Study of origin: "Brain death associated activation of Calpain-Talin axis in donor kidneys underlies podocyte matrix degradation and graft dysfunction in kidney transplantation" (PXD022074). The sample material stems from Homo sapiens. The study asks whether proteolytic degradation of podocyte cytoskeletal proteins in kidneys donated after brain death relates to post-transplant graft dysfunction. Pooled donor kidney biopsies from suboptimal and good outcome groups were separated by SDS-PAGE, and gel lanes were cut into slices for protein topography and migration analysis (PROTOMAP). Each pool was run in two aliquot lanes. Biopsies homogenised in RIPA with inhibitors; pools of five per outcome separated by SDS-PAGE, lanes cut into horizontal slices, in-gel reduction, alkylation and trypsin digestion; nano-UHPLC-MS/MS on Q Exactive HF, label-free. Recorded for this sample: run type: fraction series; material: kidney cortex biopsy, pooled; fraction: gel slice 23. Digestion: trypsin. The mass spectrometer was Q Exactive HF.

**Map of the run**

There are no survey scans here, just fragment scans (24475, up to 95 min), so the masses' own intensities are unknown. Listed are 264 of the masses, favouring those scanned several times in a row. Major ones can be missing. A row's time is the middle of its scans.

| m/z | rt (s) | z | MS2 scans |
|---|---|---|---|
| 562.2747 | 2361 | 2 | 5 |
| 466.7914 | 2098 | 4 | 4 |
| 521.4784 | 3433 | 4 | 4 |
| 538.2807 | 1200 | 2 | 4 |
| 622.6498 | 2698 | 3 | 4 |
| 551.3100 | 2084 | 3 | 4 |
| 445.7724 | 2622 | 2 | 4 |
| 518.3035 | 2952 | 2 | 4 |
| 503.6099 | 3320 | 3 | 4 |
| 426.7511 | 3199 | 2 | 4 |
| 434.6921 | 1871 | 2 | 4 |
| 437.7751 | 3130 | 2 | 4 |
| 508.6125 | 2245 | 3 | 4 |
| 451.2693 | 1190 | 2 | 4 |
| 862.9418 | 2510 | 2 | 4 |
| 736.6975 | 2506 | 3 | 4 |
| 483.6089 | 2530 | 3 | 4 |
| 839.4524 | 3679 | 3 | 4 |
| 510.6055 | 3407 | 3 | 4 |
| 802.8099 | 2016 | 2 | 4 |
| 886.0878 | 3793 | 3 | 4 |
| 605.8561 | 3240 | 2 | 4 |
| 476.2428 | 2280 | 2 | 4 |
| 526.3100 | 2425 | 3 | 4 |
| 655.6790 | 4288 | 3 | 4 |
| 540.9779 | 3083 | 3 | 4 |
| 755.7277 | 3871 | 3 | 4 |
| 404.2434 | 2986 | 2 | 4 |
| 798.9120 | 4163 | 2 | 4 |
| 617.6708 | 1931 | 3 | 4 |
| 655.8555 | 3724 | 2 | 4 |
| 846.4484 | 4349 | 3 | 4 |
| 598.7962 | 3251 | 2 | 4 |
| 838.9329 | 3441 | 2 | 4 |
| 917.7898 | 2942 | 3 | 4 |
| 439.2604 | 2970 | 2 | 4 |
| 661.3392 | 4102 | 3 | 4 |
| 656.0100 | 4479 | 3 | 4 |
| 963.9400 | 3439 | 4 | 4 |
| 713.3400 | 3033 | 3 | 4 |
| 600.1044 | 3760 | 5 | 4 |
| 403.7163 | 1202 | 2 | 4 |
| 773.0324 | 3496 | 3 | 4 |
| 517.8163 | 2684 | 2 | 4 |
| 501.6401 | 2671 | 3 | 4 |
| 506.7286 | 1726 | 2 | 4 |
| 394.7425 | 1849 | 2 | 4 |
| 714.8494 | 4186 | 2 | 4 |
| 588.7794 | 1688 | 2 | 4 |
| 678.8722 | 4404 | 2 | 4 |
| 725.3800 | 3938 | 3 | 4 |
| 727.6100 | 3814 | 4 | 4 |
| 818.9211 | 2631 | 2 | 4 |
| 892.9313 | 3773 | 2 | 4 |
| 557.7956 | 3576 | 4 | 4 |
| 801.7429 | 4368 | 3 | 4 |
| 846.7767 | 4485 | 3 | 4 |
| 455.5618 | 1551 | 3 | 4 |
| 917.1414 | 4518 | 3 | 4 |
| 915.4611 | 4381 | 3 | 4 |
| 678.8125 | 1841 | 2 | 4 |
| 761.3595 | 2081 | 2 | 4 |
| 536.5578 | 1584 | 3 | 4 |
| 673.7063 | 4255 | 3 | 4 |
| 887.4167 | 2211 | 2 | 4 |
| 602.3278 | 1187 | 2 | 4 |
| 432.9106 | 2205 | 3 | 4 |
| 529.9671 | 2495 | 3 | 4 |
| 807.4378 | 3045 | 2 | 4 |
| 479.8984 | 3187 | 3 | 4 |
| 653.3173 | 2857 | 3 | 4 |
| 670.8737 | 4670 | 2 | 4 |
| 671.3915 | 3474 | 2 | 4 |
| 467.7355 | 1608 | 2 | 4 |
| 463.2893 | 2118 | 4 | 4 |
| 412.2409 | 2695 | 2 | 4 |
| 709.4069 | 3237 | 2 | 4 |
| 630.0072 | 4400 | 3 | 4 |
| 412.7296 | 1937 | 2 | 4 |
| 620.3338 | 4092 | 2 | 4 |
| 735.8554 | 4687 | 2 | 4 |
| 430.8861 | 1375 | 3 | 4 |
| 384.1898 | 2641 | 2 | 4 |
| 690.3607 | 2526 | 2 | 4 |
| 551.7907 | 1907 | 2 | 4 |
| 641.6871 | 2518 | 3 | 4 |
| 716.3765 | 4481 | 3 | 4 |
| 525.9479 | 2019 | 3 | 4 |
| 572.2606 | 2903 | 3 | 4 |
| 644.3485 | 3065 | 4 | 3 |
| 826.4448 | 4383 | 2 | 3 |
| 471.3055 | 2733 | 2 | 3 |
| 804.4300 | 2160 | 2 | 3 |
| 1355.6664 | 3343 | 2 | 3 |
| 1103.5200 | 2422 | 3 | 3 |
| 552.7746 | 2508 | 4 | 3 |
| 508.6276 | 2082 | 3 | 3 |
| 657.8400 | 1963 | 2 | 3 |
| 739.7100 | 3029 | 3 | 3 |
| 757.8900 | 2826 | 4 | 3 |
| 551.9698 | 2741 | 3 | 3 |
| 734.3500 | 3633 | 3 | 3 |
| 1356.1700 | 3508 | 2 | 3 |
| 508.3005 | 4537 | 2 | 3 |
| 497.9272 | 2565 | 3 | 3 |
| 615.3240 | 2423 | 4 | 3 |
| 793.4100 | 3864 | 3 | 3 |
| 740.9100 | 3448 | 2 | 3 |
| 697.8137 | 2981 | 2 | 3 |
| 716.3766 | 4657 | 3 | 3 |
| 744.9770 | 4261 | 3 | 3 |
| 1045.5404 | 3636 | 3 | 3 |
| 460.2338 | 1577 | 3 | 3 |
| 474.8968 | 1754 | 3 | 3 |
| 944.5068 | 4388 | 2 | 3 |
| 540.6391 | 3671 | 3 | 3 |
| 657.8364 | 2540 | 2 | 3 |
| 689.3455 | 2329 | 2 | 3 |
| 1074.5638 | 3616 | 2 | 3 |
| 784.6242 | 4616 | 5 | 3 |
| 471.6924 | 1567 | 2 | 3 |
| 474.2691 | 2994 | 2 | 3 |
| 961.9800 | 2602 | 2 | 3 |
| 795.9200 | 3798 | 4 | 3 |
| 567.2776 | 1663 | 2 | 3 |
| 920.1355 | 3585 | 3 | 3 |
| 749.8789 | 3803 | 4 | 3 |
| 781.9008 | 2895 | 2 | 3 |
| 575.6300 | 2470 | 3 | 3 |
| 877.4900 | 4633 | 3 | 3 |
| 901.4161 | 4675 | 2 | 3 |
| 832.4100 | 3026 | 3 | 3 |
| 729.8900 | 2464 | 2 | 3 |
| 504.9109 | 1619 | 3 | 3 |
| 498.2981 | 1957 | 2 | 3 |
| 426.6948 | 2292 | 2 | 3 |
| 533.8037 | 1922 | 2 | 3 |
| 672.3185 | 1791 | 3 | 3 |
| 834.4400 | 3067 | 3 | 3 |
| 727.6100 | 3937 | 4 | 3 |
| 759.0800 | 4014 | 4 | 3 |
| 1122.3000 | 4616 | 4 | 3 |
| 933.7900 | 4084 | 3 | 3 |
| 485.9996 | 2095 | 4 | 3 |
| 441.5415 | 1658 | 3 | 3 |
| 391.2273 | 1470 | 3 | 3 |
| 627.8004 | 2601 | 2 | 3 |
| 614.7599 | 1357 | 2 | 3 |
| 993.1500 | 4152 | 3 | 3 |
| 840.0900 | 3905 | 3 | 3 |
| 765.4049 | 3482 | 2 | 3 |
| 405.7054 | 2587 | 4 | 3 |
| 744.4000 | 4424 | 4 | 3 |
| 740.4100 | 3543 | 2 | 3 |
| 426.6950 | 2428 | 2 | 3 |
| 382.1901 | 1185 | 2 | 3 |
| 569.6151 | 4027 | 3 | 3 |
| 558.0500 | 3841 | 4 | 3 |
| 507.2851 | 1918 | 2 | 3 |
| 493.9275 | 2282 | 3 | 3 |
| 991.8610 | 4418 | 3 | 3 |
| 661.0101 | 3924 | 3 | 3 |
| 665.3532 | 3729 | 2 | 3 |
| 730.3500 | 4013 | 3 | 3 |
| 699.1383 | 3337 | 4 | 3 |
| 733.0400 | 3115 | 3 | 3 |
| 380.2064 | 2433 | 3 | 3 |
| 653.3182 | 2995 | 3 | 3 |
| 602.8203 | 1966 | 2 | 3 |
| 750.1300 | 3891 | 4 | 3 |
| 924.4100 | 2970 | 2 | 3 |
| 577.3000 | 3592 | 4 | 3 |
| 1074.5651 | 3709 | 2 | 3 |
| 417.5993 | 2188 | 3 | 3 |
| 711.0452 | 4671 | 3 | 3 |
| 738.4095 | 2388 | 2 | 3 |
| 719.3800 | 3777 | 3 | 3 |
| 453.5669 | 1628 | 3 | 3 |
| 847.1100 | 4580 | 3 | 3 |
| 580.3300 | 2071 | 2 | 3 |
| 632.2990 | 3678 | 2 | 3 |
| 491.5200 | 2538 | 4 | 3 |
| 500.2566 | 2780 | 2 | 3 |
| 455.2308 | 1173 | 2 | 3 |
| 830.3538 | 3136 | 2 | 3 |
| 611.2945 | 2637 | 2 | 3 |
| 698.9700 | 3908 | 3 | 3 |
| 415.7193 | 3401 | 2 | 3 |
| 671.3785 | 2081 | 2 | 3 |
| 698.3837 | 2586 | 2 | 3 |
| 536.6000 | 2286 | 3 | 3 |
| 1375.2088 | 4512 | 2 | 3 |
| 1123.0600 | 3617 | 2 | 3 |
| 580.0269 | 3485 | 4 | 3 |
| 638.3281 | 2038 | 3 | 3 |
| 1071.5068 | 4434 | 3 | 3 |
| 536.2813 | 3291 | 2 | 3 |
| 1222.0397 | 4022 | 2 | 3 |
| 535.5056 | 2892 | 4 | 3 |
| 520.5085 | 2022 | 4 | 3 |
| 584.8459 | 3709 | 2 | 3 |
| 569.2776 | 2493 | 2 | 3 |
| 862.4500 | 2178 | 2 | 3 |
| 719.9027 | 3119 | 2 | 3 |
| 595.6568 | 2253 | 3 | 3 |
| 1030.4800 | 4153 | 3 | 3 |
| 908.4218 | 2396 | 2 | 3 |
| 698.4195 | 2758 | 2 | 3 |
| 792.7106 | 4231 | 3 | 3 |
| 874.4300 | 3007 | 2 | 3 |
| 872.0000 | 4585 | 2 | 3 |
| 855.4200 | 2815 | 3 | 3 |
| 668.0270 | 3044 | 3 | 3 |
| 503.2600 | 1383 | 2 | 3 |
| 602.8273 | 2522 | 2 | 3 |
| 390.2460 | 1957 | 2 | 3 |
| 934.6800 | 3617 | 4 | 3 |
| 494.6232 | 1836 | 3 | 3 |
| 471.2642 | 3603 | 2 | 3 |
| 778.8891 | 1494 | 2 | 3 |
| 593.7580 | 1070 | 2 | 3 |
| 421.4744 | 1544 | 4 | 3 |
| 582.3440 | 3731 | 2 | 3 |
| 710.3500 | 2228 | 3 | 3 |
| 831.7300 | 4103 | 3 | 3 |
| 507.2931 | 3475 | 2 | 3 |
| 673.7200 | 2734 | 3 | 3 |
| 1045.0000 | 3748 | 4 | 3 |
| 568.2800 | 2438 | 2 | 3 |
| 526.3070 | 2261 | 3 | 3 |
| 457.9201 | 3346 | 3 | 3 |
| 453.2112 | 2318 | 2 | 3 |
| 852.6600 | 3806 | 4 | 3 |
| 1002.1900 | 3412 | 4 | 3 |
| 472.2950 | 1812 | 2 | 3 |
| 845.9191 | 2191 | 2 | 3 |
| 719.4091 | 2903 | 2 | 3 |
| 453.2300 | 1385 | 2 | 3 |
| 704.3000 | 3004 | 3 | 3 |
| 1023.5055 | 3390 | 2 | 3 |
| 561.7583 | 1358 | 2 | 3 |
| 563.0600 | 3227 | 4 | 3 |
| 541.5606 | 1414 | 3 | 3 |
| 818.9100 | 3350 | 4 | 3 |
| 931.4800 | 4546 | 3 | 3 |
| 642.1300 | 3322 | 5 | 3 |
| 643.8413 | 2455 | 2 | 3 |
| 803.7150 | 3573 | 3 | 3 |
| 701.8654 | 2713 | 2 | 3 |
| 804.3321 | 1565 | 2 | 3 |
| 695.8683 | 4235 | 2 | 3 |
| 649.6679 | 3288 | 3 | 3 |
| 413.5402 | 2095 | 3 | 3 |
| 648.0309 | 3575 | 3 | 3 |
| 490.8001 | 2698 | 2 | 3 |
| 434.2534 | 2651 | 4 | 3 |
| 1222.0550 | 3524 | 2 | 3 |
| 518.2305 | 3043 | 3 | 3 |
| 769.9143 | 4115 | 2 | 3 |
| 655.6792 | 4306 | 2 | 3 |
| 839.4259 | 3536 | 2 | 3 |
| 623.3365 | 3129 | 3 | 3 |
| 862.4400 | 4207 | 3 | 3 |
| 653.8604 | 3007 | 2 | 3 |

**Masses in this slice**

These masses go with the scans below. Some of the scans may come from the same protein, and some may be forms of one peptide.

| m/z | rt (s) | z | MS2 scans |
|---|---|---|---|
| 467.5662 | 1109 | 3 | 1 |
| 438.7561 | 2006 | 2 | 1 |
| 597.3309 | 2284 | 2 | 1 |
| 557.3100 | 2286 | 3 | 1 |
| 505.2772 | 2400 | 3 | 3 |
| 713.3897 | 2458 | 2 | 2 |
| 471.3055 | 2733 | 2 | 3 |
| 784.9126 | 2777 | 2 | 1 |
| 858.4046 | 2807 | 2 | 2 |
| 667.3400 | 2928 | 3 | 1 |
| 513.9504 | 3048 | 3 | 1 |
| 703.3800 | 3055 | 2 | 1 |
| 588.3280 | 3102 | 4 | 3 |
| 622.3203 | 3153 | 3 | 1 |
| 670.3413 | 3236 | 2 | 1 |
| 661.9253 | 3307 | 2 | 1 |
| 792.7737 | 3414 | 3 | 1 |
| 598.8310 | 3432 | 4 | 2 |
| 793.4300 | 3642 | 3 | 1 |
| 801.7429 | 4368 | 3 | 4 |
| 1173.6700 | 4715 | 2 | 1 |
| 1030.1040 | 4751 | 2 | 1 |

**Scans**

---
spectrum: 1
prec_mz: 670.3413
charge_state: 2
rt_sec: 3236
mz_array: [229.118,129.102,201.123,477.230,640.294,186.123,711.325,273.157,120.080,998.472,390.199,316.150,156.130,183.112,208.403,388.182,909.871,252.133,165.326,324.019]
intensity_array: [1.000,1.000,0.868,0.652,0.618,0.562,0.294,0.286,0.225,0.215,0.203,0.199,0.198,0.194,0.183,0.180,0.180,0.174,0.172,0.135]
Matches: {"LDLSSLAYSGKDA": "99%"}
Identified fragments: b2+ = 229.118, a2+ = 201.123, y5+ = 477.230, y6+ = 640.294, internal-GK = 186.123, y7+ = 711.325, internal-SGK = 273.157, y10+ = 998.472, y4+ = 390.199, y3-NH3+ = 316.150, internal-SGKD = 388.182

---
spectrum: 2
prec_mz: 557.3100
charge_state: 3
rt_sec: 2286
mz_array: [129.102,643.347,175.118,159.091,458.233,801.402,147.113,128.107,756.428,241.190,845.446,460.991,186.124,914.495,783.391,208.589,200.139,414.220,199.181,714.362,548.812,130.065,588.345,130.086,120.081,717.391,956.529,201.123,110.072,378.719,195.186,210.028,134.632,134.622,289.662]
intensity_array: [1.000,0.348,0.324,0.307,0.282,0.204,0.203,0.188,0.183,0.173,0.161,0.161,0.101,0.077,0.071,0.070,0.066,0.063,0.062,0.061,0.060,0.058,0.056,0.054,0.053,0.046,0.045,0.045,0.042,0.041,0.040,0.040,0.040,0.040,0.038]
Matches: {"RLC[+57.0215]AAAASILGKPADR": "90%"}
Identified fragments: b6+ = 643.347, y1+ = 175.118, y4+ = 458.233, b8+ = 801.402, y7+ = 756.428, b9+ = 914.495, b8-H2O+ = 783.391, b7+ = 714.362, y7++ = 378.719

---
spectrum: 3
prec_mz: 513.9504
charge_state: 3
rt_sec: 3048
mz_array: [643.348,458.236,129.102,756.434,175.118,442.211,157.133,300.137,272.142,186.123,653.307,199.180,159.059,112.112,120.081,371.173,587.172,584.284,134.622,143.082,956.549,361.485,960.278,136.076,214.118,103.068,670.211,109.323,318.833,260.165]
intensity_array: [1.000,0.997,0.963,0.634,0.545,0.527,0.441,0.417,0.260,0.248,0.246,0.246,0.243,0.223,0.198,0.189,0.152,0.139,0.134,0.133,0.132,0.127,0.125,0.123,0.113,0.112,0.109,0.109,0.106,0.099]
Relative to scan 2, this peptide measures about 130.08 Da lighter. The peaks in common include scan 2's y1+, y4+ and y7+. Moved by the same mass: that scan's b7+ to 584.284 (b6+ here).
Matches: {"[+26.0157]-LC[+57.0215]AAAASILGKPADR": "90%"}
Identified fragments: y6+ = 643.348, y4+ = 458.236, y7+ = 756.434, y1+ = 175.118, b4+ = 442.211, b2+ = 300.137, a2+ = 272.142, internal-GK = 186.123, b7-H2O+ = 653.307, a1+ = 112.112, b3+ = 371.173, b6+ = 584.284, internal-AA = 143.082, y9+ = 956.549, internal-AAA = 214.118

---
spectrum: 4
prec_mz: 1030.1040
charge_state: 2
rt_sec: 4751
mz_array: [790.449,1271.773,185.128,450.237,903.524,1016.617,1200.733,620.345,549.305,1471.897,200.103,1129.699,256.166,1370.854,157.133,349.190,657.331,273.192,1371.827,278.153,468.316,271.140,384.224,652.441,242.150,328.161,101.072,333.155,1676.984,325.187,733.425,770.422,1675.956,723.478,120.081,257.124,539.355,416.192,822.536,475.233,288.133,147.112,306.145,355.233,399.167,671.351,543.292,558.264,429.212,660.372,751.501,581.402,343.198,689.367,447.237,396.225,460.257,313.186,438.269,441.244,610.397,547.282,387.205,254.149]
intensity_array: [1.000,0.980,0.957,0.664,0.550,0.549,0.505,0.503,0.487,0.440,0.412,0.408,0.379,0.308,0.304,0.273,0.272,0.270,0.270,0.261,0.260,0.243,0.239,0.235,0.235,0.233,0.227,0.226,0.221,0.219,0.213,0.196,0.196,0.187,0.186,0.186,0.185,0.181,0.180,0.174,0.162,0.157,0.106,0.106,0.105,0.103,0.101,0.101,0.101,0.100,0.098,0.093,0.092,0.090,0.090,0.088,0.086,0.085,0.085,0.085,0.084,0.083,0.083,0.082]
Matches: {"IAAQGFTVAAILLGLAVTAMK": "99%"}
Identified fragments: y8+ = 790.449, y13+ = 1271.773, b2+ = 185.128, y4+ = 450.237, y9+ = 903.524, y10+ = 1016.617, y12+ = 1200.733, y6+ = 620.345, y5+ = 549.305, y15+ = 1471.897, internal-AQ = 200.103, y11+ = 1129.699, b3+ = 256.166, y14+ = 1370.854, a2+ = 157.133, y3+ = 349.190, y2+ = 278.153, internal-AAQ = 271.140, b4+ = 384.224, internal-VAA = 242.150, internal-AAQG = 328.161, imm Q = 101.072, internal-QGF = 333.155, y7+ = 733.425, b8-H2O+ = 770.422, imm F = 120.081, internal-AQG = 257.124, internal-GFT-H2O = 288.133, y1+ = 147.112, internal-GFT = 306.145, internal-VAAI = 355.233, b7-H2O+ = 671.351, internal-TVAA = 343.198, b7+ = 689.367, b5+ = 441.244

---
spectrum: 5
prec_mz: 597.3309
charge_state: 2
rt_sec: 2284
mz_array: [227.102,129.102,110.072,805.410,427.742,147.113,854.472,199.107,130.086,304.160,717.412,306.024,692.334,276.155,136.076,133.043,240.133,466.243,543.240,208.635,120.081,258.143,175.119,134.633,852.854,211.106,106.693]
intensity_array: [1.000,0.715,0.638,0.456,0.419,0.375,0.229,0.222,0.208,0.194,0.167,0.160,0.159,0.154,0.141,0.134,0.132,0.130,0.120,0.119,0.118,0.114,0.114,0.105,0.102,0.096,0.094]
Matches: {"[+26.0157]-EAIHSQLLEK": "90%"}
Identified fragments: b2+ = 227.102, y1-H2O+ = 129.102, imm H = 110.072, b7+ = 805.410, y7++ = 427.742, y1+ = 147.113, y7+ = 854.472, a2+ = 199.107, y1-NH3+ = 130.086, y6+ = 717.412, b6+ = 692.334, y2+ = 276.155, internal-IHSQ = 466.243, y2-H2O+ = 258.143

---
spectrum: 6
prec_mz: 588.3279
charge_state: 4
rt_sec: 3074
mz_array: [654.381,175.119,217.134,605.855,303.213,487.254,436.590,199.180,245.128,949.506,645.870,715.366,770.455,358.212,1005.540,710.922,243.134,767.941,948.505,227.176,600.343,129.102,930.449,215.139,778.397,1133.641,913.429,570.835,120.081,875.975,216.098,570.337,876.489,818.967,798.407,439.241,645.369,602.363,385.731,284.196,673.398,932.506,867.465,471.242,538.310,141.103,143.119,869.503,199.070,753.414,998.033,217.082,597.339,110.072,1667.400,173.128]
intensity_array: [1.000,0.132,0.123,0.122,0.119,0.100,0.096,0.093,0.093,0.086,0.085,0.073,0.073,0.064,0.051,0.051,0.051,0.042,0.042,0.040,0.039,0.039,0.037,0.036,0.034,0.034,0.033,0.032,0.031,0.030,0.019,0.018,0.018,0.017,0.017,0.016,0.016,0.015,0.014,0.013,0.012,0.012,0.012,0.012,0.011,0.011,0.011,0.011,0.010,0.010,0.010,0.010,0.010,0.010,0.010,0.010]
Matches: {"PFLELDTNLPANRVPAGLEKR": "99%"}
Identified fragments: y12++ = 654.381, y1+ = 175.119, a2+ = 217.134, y11++ = 605.855, y2+ = 303.213, b4+ = 487.254, y12+++ = 436.590, b2+ = 245.128, y12-NH3++ = 645.870, b6+ = 715.366, y7+ = 770.455, b3+ = 358.212, y13++ = 710.922, internal-LE = 243.134, y14++ = 767.941, b5+ = 600.343, b8+ = 930.449, internal-LE-CO = 215.139, b8-NH3+ = 913.429, imm F = 120.081, y16++ = 875.975, internal-TN = 216.098, y10++ = 570.337, b7-H2O+ = 798.407, internal-PANR = 439.241, y12-H2O++ = 645.369, y5+ = 602.363, y7++ = 385.731, y6+ = 673.398, y16-NH3++ = 867.465, internal-LELD = 471.242, internal-PANRV = 538.310, internal-DT-H2O = 199.070, y7-NH3+ = 753.414, internal-DT = 217.082, y11-NH3++ = 597.339

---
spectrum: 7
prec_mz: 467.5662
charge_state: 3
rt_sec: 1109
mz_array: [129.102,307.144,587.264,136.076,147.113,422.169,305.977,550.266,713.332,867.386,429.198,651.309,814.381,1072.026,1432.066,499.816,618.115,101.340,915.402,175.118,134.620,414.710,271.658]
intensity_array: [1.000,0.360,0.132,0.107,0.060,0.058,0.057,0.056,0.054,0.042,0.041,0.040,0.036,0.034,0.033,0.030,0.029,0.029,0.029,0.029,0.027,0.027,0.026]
Matches: {"VKGSNTTYKDC[+57.0215]K": "99%"}
Identified fragments: y1-H2O+ = 129.102, y2+ = 307.144, y10++ = 587.264, imm Y = 136.076, y1+ = 147.113, y3+ = 422.169, y4+ = 550.266, y5+ = 713.332, y11++ = 651.309, y6+ = 814.381

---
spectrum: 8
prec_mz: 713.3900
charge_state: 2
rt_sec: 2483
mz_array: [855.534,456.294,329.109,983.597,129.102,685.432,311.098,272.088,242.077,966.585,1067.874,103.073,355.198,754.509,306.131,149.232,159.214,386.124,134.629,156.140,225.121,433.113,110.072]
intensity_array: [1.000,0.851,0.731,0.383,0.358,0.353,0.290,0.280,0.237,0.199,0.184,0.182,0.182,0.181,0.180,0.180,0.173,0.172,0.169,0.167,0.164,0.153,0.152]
Matches: {"GGDNVQVAVVPKDK": "60%"}
Identified fragments: y8+ = 855.534, y9+ = 983.597, y1-H2O+ = 129.102, y6+ = 685.432

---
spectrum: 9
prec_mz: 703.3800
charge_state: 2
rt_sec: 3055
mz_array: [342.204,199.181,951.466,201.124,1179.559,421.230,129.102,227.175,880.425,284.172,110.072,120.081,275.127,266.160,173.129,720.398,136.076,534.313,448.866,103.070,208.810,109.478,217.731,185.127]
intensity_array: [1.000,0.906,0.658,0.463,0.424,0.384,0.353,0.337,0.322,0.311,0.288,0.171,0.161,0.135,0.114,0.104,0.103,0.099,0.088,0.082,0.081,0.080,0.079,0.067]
Matches: {"LLDIAC[+57.0215]WIHHK": "90%"}
Identified fragments: b3+ = 342.204, a2+ = 199.181, y7+ = 951.466, y9+ = 1179.559, y3+ = 421.230, y1-H2O+ = 129.102, b2+ = 227.175, y6+ = 880.425, y2+ = 284.172, imm H = 110.072, internal-HH = 275.127, y2-H2O+ = 266.160, y5+ = 720.398, y4+ = 534.313, internal-IA = 185.127

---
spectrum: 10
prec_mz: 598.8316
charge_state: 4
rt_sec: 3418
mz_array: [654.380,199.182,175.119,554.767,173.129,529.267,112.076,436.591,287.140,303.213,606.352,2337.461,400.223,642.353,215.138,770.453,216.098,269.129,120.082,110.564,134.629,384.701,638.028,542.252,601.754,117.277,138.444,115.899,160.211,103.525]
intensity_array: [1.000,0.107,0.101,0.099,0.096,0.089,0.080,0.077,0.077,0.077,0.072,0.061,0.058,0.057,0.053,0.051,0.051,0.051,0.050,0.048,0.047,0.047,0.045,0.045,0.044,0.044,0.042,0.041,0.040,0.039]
Relative to scan 6, the neutral mass is about 42.01 Da heavier. Recurring here: scan 6's y1+, y2+, y7+, y12++ and y12+++. Moved by the same mass: that scan's b2+ to 287.140, b3+ to 400.223, b4+ to 529.267, b5+ to 642.353.
Matches: {"[+42.0106]-PFLELDTNLPANRVPAGLEKR": "90%"}
Identified fragments: y12++ = 654.380, y1+ = 175.119, b4+ = 529.267, a1+ = 112.076, y12+++ = 436.591, b2+ = 287.140, y2+ = 303.213, b3+ = 400.223, b5+ = 642.353, y7+ = 770.453, internal-TN = 216.098, b2-H2O+ = 269.129, imm F = 120.082

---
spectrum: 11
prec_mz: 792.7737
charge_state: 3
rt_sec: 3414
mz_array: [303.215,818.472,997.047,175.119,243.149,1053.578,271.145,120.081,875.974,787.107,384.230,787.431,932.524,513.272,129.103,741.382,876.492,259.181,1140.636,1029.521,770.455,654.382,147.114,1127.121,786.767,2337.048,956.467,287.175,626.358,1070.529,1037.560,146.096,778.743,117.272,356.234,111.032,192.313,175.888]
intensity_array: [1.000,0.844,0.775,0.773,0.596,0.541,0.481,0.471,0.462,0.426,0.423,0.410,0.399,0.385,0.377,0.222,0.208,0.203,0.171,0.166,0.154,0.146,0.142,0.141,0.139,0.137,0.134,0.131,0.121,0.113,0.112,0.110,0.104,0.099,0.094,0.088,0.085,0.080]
Against scan 6, the neutral mass is about 26.02 Da heavier. Recurring here: that scan's y1+, y2+, y7+, y12++ and y16++. Shifted by that mass: scan 6's b2+ to 271.145, b3+ to 384.230, b4+ to 513.272, b5+ to 626.358, b6+ to 741.382.
Matches: {"[+26.0157]-PFLELDTNLPANRVPAGLEKR": "90%"}
Identified fragments: y2+ = 303.215, y15++ = 818.472, y18++ = 997.047, y1+ = 175.119, a2+ = 243.149, y19++ = 1053.578, b2+ = 271.145, imm F = 120.081, y16++ = 875.974, p-NH3+++ = 787.107, b3+ = 384.230, y17++ = 932.524, b4+ = 513.272, b6+ = 741.382, y7+ = 770.455, y12++ = 654.382, y20++ = 1127.121, p-H2O+++ = 786.767, b8+ = 956.467, b5+ = 626.358, b19++ = 1037.560, a3+ = 356.234

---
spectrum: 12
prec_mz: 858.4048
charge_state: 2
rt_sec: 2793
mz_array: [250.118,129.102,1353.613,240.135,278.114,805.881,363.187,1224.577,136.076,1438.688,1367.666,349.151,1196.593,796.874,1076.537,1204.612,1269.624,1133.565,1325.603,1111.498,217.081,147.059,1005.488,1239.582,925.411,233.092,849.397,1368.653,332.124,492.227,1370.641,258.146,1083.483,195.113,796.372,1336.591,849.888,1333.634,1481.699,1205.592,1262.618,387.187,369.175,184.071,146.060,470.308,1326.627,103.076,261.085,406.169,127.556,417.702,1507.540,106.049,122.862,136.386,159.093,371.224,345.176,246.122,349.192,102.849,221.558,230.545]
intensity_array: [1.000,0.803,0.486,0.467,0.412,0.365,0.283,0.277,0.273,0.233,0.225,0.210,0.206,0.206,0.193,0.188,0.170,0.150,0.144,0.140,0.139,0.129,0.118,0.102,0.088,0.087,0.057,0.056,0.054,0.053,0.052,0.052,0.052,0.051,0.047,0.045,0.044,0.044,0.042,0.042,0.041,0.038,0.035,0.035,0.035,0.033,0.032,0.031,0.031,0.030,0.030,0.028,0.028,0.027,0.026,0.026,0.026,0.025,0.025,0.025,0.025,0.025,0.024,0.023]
Matches: {"NYAGAYREWLEKES": "99%"}
Identified fragments: a2+ = 250.118, b11+ = 1353.613, internal-EK-H2O = 240.135, b2+ = 278.114, b13++ = 805.881, y3+ = 363.187, b10+ = 1224.577, imm Y = 136.076, y12+ = 1438.688, y11+ = 1367.666, b3+ = 349.151, b13-H2O++ = 796.874, y8+ = 1076.537, b9+ = 1111.498, y2-H2O+ = 217.081, y9+ = 1239.582, b8+ = 925.411, p-H2O++ = 849.397, b3-NH3+ = 332.124, y4+ = 492.227, internal-EK = 258.146, b7+ = 796.372, b11-NH3+ = 1336.591, p-NH3++ = 849.888, b12+ = 1481.699, internal-EKE = 387.187, internal-EKE-H2O = 369.175, b2-NH3+ = 261.085, b4+ = 406.169, y1+ = 106.049, imm W = 159.093, y3-H2O+ = 345.176

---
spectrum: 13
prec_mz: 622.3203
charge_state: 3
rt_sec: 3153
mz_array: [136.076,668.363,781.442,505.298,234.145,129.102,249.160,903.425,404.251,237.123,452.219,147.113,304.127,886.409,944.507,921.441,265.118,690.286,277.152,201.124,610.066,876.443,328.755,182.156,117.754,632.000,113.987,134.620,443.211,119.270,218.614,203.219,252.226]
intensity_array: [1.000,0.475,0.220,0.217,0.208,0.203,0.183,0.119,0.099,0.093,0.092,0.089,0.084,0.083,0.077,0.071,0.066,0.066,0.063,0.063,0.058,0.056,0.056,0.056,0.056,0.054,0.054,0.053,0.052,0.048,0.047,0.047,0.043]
Matches: {"QDGRYSLTYIYTGLSK": "90%"}
Identified fragments: imm Y = 136.076, y6+ = 668.363, y7+ = 781.442, y5+ = 505.298, y2+ = 234.145, y1-H2O+ = 129.102, b8-H2O+ = 903.425, y4+ = 404.251, internal-TY-CO = 237.123, b8-H2O++ = 452.219, y1+ = 147.113, y8+ = 944.507, b8+ = 921.441, internal-TY = 265.118, b6-NH3+ = 690.286, internal-SL = 201.124

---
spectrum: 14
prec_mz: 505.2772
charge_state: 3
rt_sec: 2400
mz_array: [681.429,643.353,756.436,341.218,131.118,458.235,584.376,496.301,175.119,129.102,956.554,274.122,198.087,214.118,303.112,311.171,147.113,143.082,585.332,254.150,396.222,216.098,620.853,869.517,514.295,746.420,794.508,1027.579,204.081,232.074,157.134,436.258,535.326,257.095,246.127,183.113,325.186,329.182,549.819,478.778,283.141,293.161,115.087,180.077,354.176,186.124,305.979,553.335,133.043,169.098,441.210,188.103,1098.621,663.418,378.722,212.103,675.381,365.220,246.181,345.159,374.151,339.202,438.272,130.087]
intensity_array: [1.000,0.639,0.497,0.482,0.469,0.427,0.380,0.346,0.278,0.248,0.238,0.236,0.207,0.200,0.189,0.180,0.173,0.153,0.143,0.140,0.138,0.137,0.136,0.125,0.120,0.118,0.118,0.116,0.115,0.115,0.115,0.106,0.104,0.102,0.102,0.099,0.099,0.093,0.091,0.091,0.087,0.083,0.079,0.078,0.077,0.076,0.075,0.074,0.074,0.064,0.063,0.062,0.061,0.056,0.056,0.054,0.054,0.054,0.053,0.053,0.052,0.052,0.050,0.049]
Against scan 3, the neutral mass is about 26.02 Da lighter. The peaks in common include scan 3's y1+, y4+, y6+, y7+ and y9+. Moved by the same mass: that scan's b2+ to 274.122, b3+ to 345.159.
Matches: {"LC[+57.0215]AAAASILGKPADR": "99%"}
Identified fragments: y6+ = 643.353, y7+ = 756.436, y4+ = 458.235, y1+ = 175.119, y9+ = 956.554, b2+ = 274.122, internal-AAA = 214.118, internal-C[+57.0215]AA = 303.112, y12++ = 585.332, y13++ = 620.853, y8+ = 869.517, y10++ = 514.295, y10+ = 1027.579, a2+ = 246.127, y11++ = 549.819, y9++ = 478.778, imm C(cam) = 133.043, y4-NH3+ = 441.210, y11+ = 1098.621, y7++ = 378.722, b3+ = 345.159, internal-C[+57.0215]AAA = 374.151
Looks chimeric with: QSLPPGLAVK (2+), giving y1+ = 147.113, b2+ = 216.098, y2+ = 246.181, b3+ = 329.182, y6+ = 584.376, y7+ = 681.429, y8+ = 794.508

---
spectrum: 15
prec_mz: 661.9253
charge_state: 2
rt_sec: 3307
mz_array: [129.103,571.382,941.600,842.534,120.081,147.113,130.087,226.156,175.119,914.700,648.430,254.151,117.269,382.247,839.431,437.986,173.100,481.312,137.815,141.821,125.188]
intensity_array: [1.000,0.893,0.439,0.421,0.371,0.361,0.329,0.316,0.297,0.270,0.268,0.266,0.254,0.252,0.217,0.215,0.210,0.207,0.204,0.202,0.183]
Matches: {"[+26.0157]-NLKVTAVPTLLK": "40%"}
Identified fragments: y1-H2O+ = 129.103, y5+ = 571.382, y9+ = 941.600, y8+ = 842.534, y1+ = 147.113, y1-NH3+ = 130.087, a2+ = 226.156, b2+ = 254.151, b3+ = 382.247, b4+ = 481.312

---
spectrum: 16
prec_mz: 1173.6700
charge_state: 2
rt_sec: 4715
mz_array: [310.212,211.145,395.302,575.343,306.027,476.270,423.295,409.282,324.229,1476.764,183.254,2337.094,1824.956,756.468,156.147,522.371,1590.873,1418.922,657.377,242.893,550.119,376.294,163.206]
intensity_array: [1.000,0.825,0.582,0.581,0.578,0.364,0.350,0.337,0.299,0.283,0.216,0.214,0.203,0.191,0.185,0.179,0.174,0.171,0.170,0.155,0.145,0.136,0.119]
Matches: {"LPLVVSFIASSSAN[+0.9840]TGLIVSLEK": "75%", "LPLVVSFIASSSANTGLIVSLEK at M+1": "10%"}
Identified fragments, taking the likeliest candidate: internal-PLV = 310.212, b2+ = 211.145, a4+ = 395.302, y5+ = 575.343, y4+ = 476.270, b4+ = 423.295, internal-PLVV = 409.282, b3+ = 324.229, y18+ = 1824.956, b7+ = 756.468, b5+ = 522.371, y16+ = 1590.873

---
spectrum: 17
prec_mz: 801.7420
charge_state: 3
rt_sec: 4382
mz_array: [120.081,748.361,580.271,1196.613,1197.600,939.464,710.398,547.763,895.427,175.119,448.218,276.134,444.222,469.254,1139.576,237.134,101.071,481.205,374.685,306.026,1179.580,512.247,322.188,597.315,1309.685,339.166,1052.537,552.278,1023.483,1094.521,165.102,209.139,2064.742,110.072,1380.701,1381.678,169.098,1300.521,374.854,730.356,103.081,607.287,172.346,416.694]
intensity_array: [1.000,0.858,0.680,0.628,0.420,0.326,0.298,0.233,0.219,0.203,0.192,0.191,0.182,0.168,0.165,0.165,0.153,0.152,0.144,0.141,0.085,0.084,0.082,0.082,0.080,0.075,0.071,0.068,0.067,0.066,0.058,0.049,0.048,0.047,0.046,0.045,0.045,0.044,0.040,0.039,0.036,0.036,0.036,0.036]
Matches: {"HVEDVPAFQALGSLNDLQFFR": "99%"}
Identified fragments: imm F = 120.081, b7+ = 748.361, b5+ = 580.271, y10+ = 1196.613, y7+ = 939.464, y5+ = 710.398, b10++ = 547.763, b8+ = 895.427, y1+ = 175.119, b8++ = 448.218, internal-FQ = 276.134, internal-PAFQ = 444.222, y3+ = 469.254, y9+ = 1139.576, b2+ = 237.134, imm Q = 101.071, b4+ = 481.205, b7++ = 374.685, y10-NH3+ = 1179.580, b9++ = 512.247, y2+ = 322.188, y4+ = 597.315, y11+ = 1309.685, b6++ = 339.166, y8+ = 1052.537, a5+ = 552.278, b9+ = 1023.483, b10+ = 1094.521, a2+ = 209.139, imm H = 110.072, y12+ = 1380.701, internal-PA = 169.098, b7-H2O+ = 730.356

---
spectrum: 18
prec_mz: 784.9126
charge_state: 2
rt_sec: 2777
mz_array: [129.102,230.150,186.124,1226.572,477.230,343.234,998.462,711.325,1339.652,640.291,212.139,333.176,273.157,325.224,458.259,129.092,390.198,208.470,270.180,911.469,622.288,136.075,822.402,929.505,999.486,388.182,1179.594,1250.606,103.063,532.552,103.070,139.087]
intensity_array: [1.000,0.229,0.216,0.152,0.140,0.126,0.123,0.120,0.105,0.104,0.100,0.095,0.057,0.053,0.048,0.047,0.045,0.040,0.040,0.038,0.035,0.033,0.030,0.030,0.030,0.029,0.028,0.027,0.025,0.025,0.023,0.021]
Against scan 1, this peptide measures about 229.14 Da heavier. Recurring here: scan 1's y4+, y5+, y6+, y7+ and y10+. Moved by the same mass: scan 1's b2+ to 458.259 (b4+ here).
Matches: {"TKLDLSSLAYSGKDA": "99%"}
Identified fragments: b2+ = 230.150, internal-GK = 186.124, y12+ = 1226.572, y5+ = 477.230, b3+ = 343.234, y10+ = 998.462, y7+ = 711.325, y13+ = 1339.652, y6+ = 640.291, b2-H2O+ = 212.139, y3+ = 333.176, internal-SGK = 273.157, b3-H2O+ = 325.224, b4+ = 458.259, y4+ = 390.198, y6-H2O+ = 622.288, imm Y = 136.075, internal-SGKD = 388.182

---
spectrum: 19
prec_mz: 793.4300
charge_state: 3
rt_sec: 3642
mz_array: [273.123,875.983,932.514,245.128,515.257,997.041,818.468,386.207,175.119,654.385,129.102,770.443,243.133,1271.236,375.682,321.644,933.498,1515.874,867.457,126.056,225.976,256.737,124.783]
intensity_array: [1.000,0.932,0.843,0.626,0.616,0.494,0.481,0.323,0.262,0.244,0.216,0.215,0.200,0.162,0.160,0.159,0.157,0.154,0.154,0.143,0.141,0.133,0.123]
Matches: {"[+27.9949]-PFLELDTNLPANRVPAGLEKR": "40%"}
Identified fragments: b2+ = 273.123, y16++ = 875.983, y17++ = 932.514, a2+ = 245.128, b4+ = 515.257, y18++ = 997.041, y15++ = 818.468, b3+ = 386.207, y1+ = 175.119, y12++ = 654.385, y7+ = 770.443, internal-LE = 243.133, y16-NH3++ = 867.457, b1+ = 126.056

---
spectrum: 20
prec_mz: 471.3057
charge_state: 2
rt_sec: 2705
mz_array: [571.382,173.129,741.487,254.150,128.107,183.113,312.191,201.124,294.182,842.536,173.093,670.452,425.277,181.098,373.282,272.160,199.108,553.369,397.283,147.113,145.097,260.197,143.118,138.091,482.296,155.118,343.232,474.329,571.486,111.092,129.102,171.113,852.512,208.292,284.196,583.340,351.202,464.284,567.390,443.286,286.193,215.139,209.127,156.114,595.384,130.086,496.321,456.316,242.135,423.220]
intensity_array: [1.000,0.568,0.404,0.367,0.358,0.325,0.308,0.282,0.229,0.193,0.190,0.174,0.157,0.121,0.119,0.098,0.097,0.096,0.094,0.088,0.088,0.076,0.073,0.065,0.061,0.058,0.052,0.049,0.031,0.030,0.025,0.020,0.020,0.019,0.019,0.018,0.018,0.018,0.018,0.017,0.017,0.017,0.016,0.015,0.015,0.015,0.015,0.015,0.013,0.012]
Matches: {"VTAVPTLLK": "99%"}
Identified fragments: y5+ = 571.382, a2+ = 173.129, y7+ = 741.487, b3-H2O+ = 254.150, b2-H2O+ = 183.113, internal-PTL = 312.191, b2+ = 201.124, internal-PTL-H2O = 294.182, y8+ = 842.536, internal-TA = 173.093, y6+ = 670.452, internal-PTLL = 425.277, internal-PT-H2O = 181.098, y3+ = 373.282, b3+ = 272.160, internal-PT = 199.108, y5-H2O+ = 553.369, y1+ = 147.113, internal-TA-CO = 145.097, y2+ = 260.197, internal-AV-CO = 143.118, y4+ = 474.329, y1-H2O+ = 129.102, internal-AV = 171.113, y5++ = 286.193, internal-TL = 215.139, y1-NH3+ = 130.086, y4-H2O+ = 456.316

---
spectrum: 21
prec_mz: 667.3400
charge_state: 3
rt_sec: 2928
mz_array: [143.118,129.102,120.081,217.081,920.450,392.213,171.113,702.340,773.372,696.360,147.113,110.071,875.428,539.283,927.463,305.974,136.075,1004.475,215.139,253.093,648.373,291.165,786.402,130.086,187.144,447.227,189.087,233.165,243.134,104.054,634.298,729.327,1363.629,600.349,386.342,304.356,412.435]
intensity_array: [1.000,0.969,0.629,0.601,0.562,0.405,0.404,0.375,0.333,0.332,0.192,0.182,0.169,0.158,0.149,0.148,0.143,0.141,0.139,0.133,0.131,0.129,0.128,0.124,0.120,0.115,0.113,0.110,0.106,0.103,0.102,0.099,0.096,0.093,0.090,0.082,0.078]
Matches: {"AVEQHN[+0.9840]GKTIFAYFTGSK at M+1": "85%"}
Identified fragments: a2+ = 143.118, y1-H2O+ = 129.102, imm F = 120.081, y8+ = 920.450, y4+ = 392.213, b2+ = 171.113, y6+ = 702.340, y7+ = 773.372, y1+ = 147.113, imm H = 110.071, y5+ = 539.283, imm Y = 136.075, internal-TI = 215.139, internal-HN[+0.9840] = 253.093, y3+ = 291.165, y14++ = 786.402, y1-NH3+ = 130.086, internal-TI-CO = 187.144

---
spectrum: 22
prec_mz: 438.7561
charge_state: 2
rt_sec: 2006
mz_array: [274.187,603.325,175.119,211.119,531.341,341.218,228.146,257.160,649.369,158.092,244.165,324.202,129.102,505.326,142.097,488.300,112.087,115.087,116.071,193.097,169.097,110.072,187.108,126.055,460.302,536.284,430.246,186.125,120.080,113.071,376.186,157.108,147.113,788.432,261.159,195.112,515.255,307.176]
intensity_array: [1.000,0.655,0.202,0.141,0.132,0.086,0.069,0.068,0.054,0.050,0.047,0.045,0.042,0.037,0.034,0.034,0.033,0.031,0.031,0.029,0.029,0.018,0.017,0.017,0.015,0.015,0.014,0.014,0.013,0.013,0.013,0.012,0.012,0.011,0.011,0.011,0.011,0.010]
Matches: {"ARLFDVR": "98%"}
Identified fragments: y2+ = 274.187, b5+ = 603.325, y1+ = 175.119, b2-NH3+ = 211.119, b2+ = 228.146, y2-NH3+ = 257.160, y5+ = 649.369, y1-NH3+ = 158.092, b3-NH3+ = 324.202, b4+ = 488.300, imm R-NH3 = 112.087, a4+ = 460.302, y4+ = 536.284, p-NH3++ = 430.246, imm F = 120.080, internal-LFD = 376.186, y1-H2O+ = 157.108, internal-LF = 261.159

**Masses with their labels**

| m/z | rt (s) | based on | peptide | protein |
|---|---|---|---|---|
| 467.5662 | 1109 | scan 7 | VKGSNTTYKDC[+57.0215]K | AAMDC |
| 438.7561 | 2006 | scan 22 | ARLFDVR | TSTD1 |
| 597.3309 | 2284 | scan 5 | [+26.0157]-EAIHSQLLEK | PFDN1 |
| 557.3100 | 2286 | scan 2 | RLC[+57.0215]AAAASILGKPADR | DDT (or a close relative) |
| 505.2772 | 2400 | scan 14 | LC[+57.0215]AAAASILGKPADR | DDT (or a close relative) |
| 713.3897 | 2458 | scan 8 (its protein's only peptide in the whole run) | GGDNVQVAVVPKDK (uncertain) | TRIM45, if the peptide is right (rests on one peptide) |
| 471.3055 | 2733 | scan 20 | VTAVPTLLK | TXNDC17 |
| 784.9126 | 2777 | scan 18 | TKLDLSSLAYSGKDA | FXN |
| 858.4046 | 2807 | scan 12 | NYAGAYREWLEKES | TSTD1 |
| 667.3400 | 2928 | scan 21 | AVEQHN[+0.9840]GKTIFAYFTGSK at M+1 | TXNDC17 |
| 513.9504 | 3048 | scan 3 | [+26.0157]-LC[+57.0215]AAAASILGKPADR | DDT (or a close relative) |
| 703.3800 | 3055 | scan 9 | LLDIAC[+57.0215]WIHHK | CTSD |
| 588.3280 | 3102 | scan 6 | PFLELDTNLPANRVPAGLEKR | DDT (or a close relative) |
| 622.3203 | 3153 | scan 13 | QDGRYSLTYIYTGLSK | AZGP1 |
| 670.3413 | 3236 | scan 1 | LDLSSLAYSGKDA | FXN |
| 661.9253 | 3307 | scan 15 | [+26.0157]-NLKVTAVPTLLK (only a guess) | TXNDC17, if the peptide is right |
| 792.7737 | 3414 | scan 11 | [+26.0157]-PFLELDTNLPANRVPAGLEKR | DDT (or a close relative) |
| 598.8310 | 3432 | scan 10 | [+42.0106]-PFLELDTNLPANRVPAGLEKR | DDT (or a close relative) |
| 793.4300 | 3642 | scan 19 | [+27.9949]-PFLELDTNLPANRVPAGLEKR (only a guess) | DDT (or a close relative), if the peptide is right |
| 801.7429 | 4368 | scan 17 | HVEDVPAFQALGSLNDLQFFR | AZGP1 |
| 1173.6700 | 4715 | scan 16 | LPLVVSFIASSSAN[+0.9840]TGLIVSLEK (uncertain) | LAMTOR3 |
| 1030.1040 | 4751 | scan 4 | IAAQGFTVAAILLGLAVTAMK | HIGD2A |

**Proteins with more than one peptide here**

- Scans 1 and 18: 2 peptides of Frataxin, mitochondrial (FXN, Q16595). These scans cover residues 196-210 of its 210 residues.
- Scans 2, 3, 6, 10, 11 and 14: 3 peptides of D-dopachrome decarboxylase (DDT, P30046). These scans cover residues 2-37 of its 118 residues. Each could also come from a close relative. Scan 19 may belong here too.
- Scans 12 and 22: 2 peptides of Thiosulfate:glutathione sulfurtransferase (TSTD1, Q8NFU3). These scans cover residues 21-27 and 102-115 of its 115 residues.
- Scans 13 and 17: 2 peptides of Zinc-alpha-2-glycoprotein (AZGP1, P25311). These scans cover residues 24-60 of its 298 residues.
- Scans 20 and 21: 2 peptides of Thioredoxin domain-containing protein 17 (TXNDC17, Q9BRA2). These scans cover residues 18-35 and 90-98 of its 123 residues. Scan 15 may belong here too.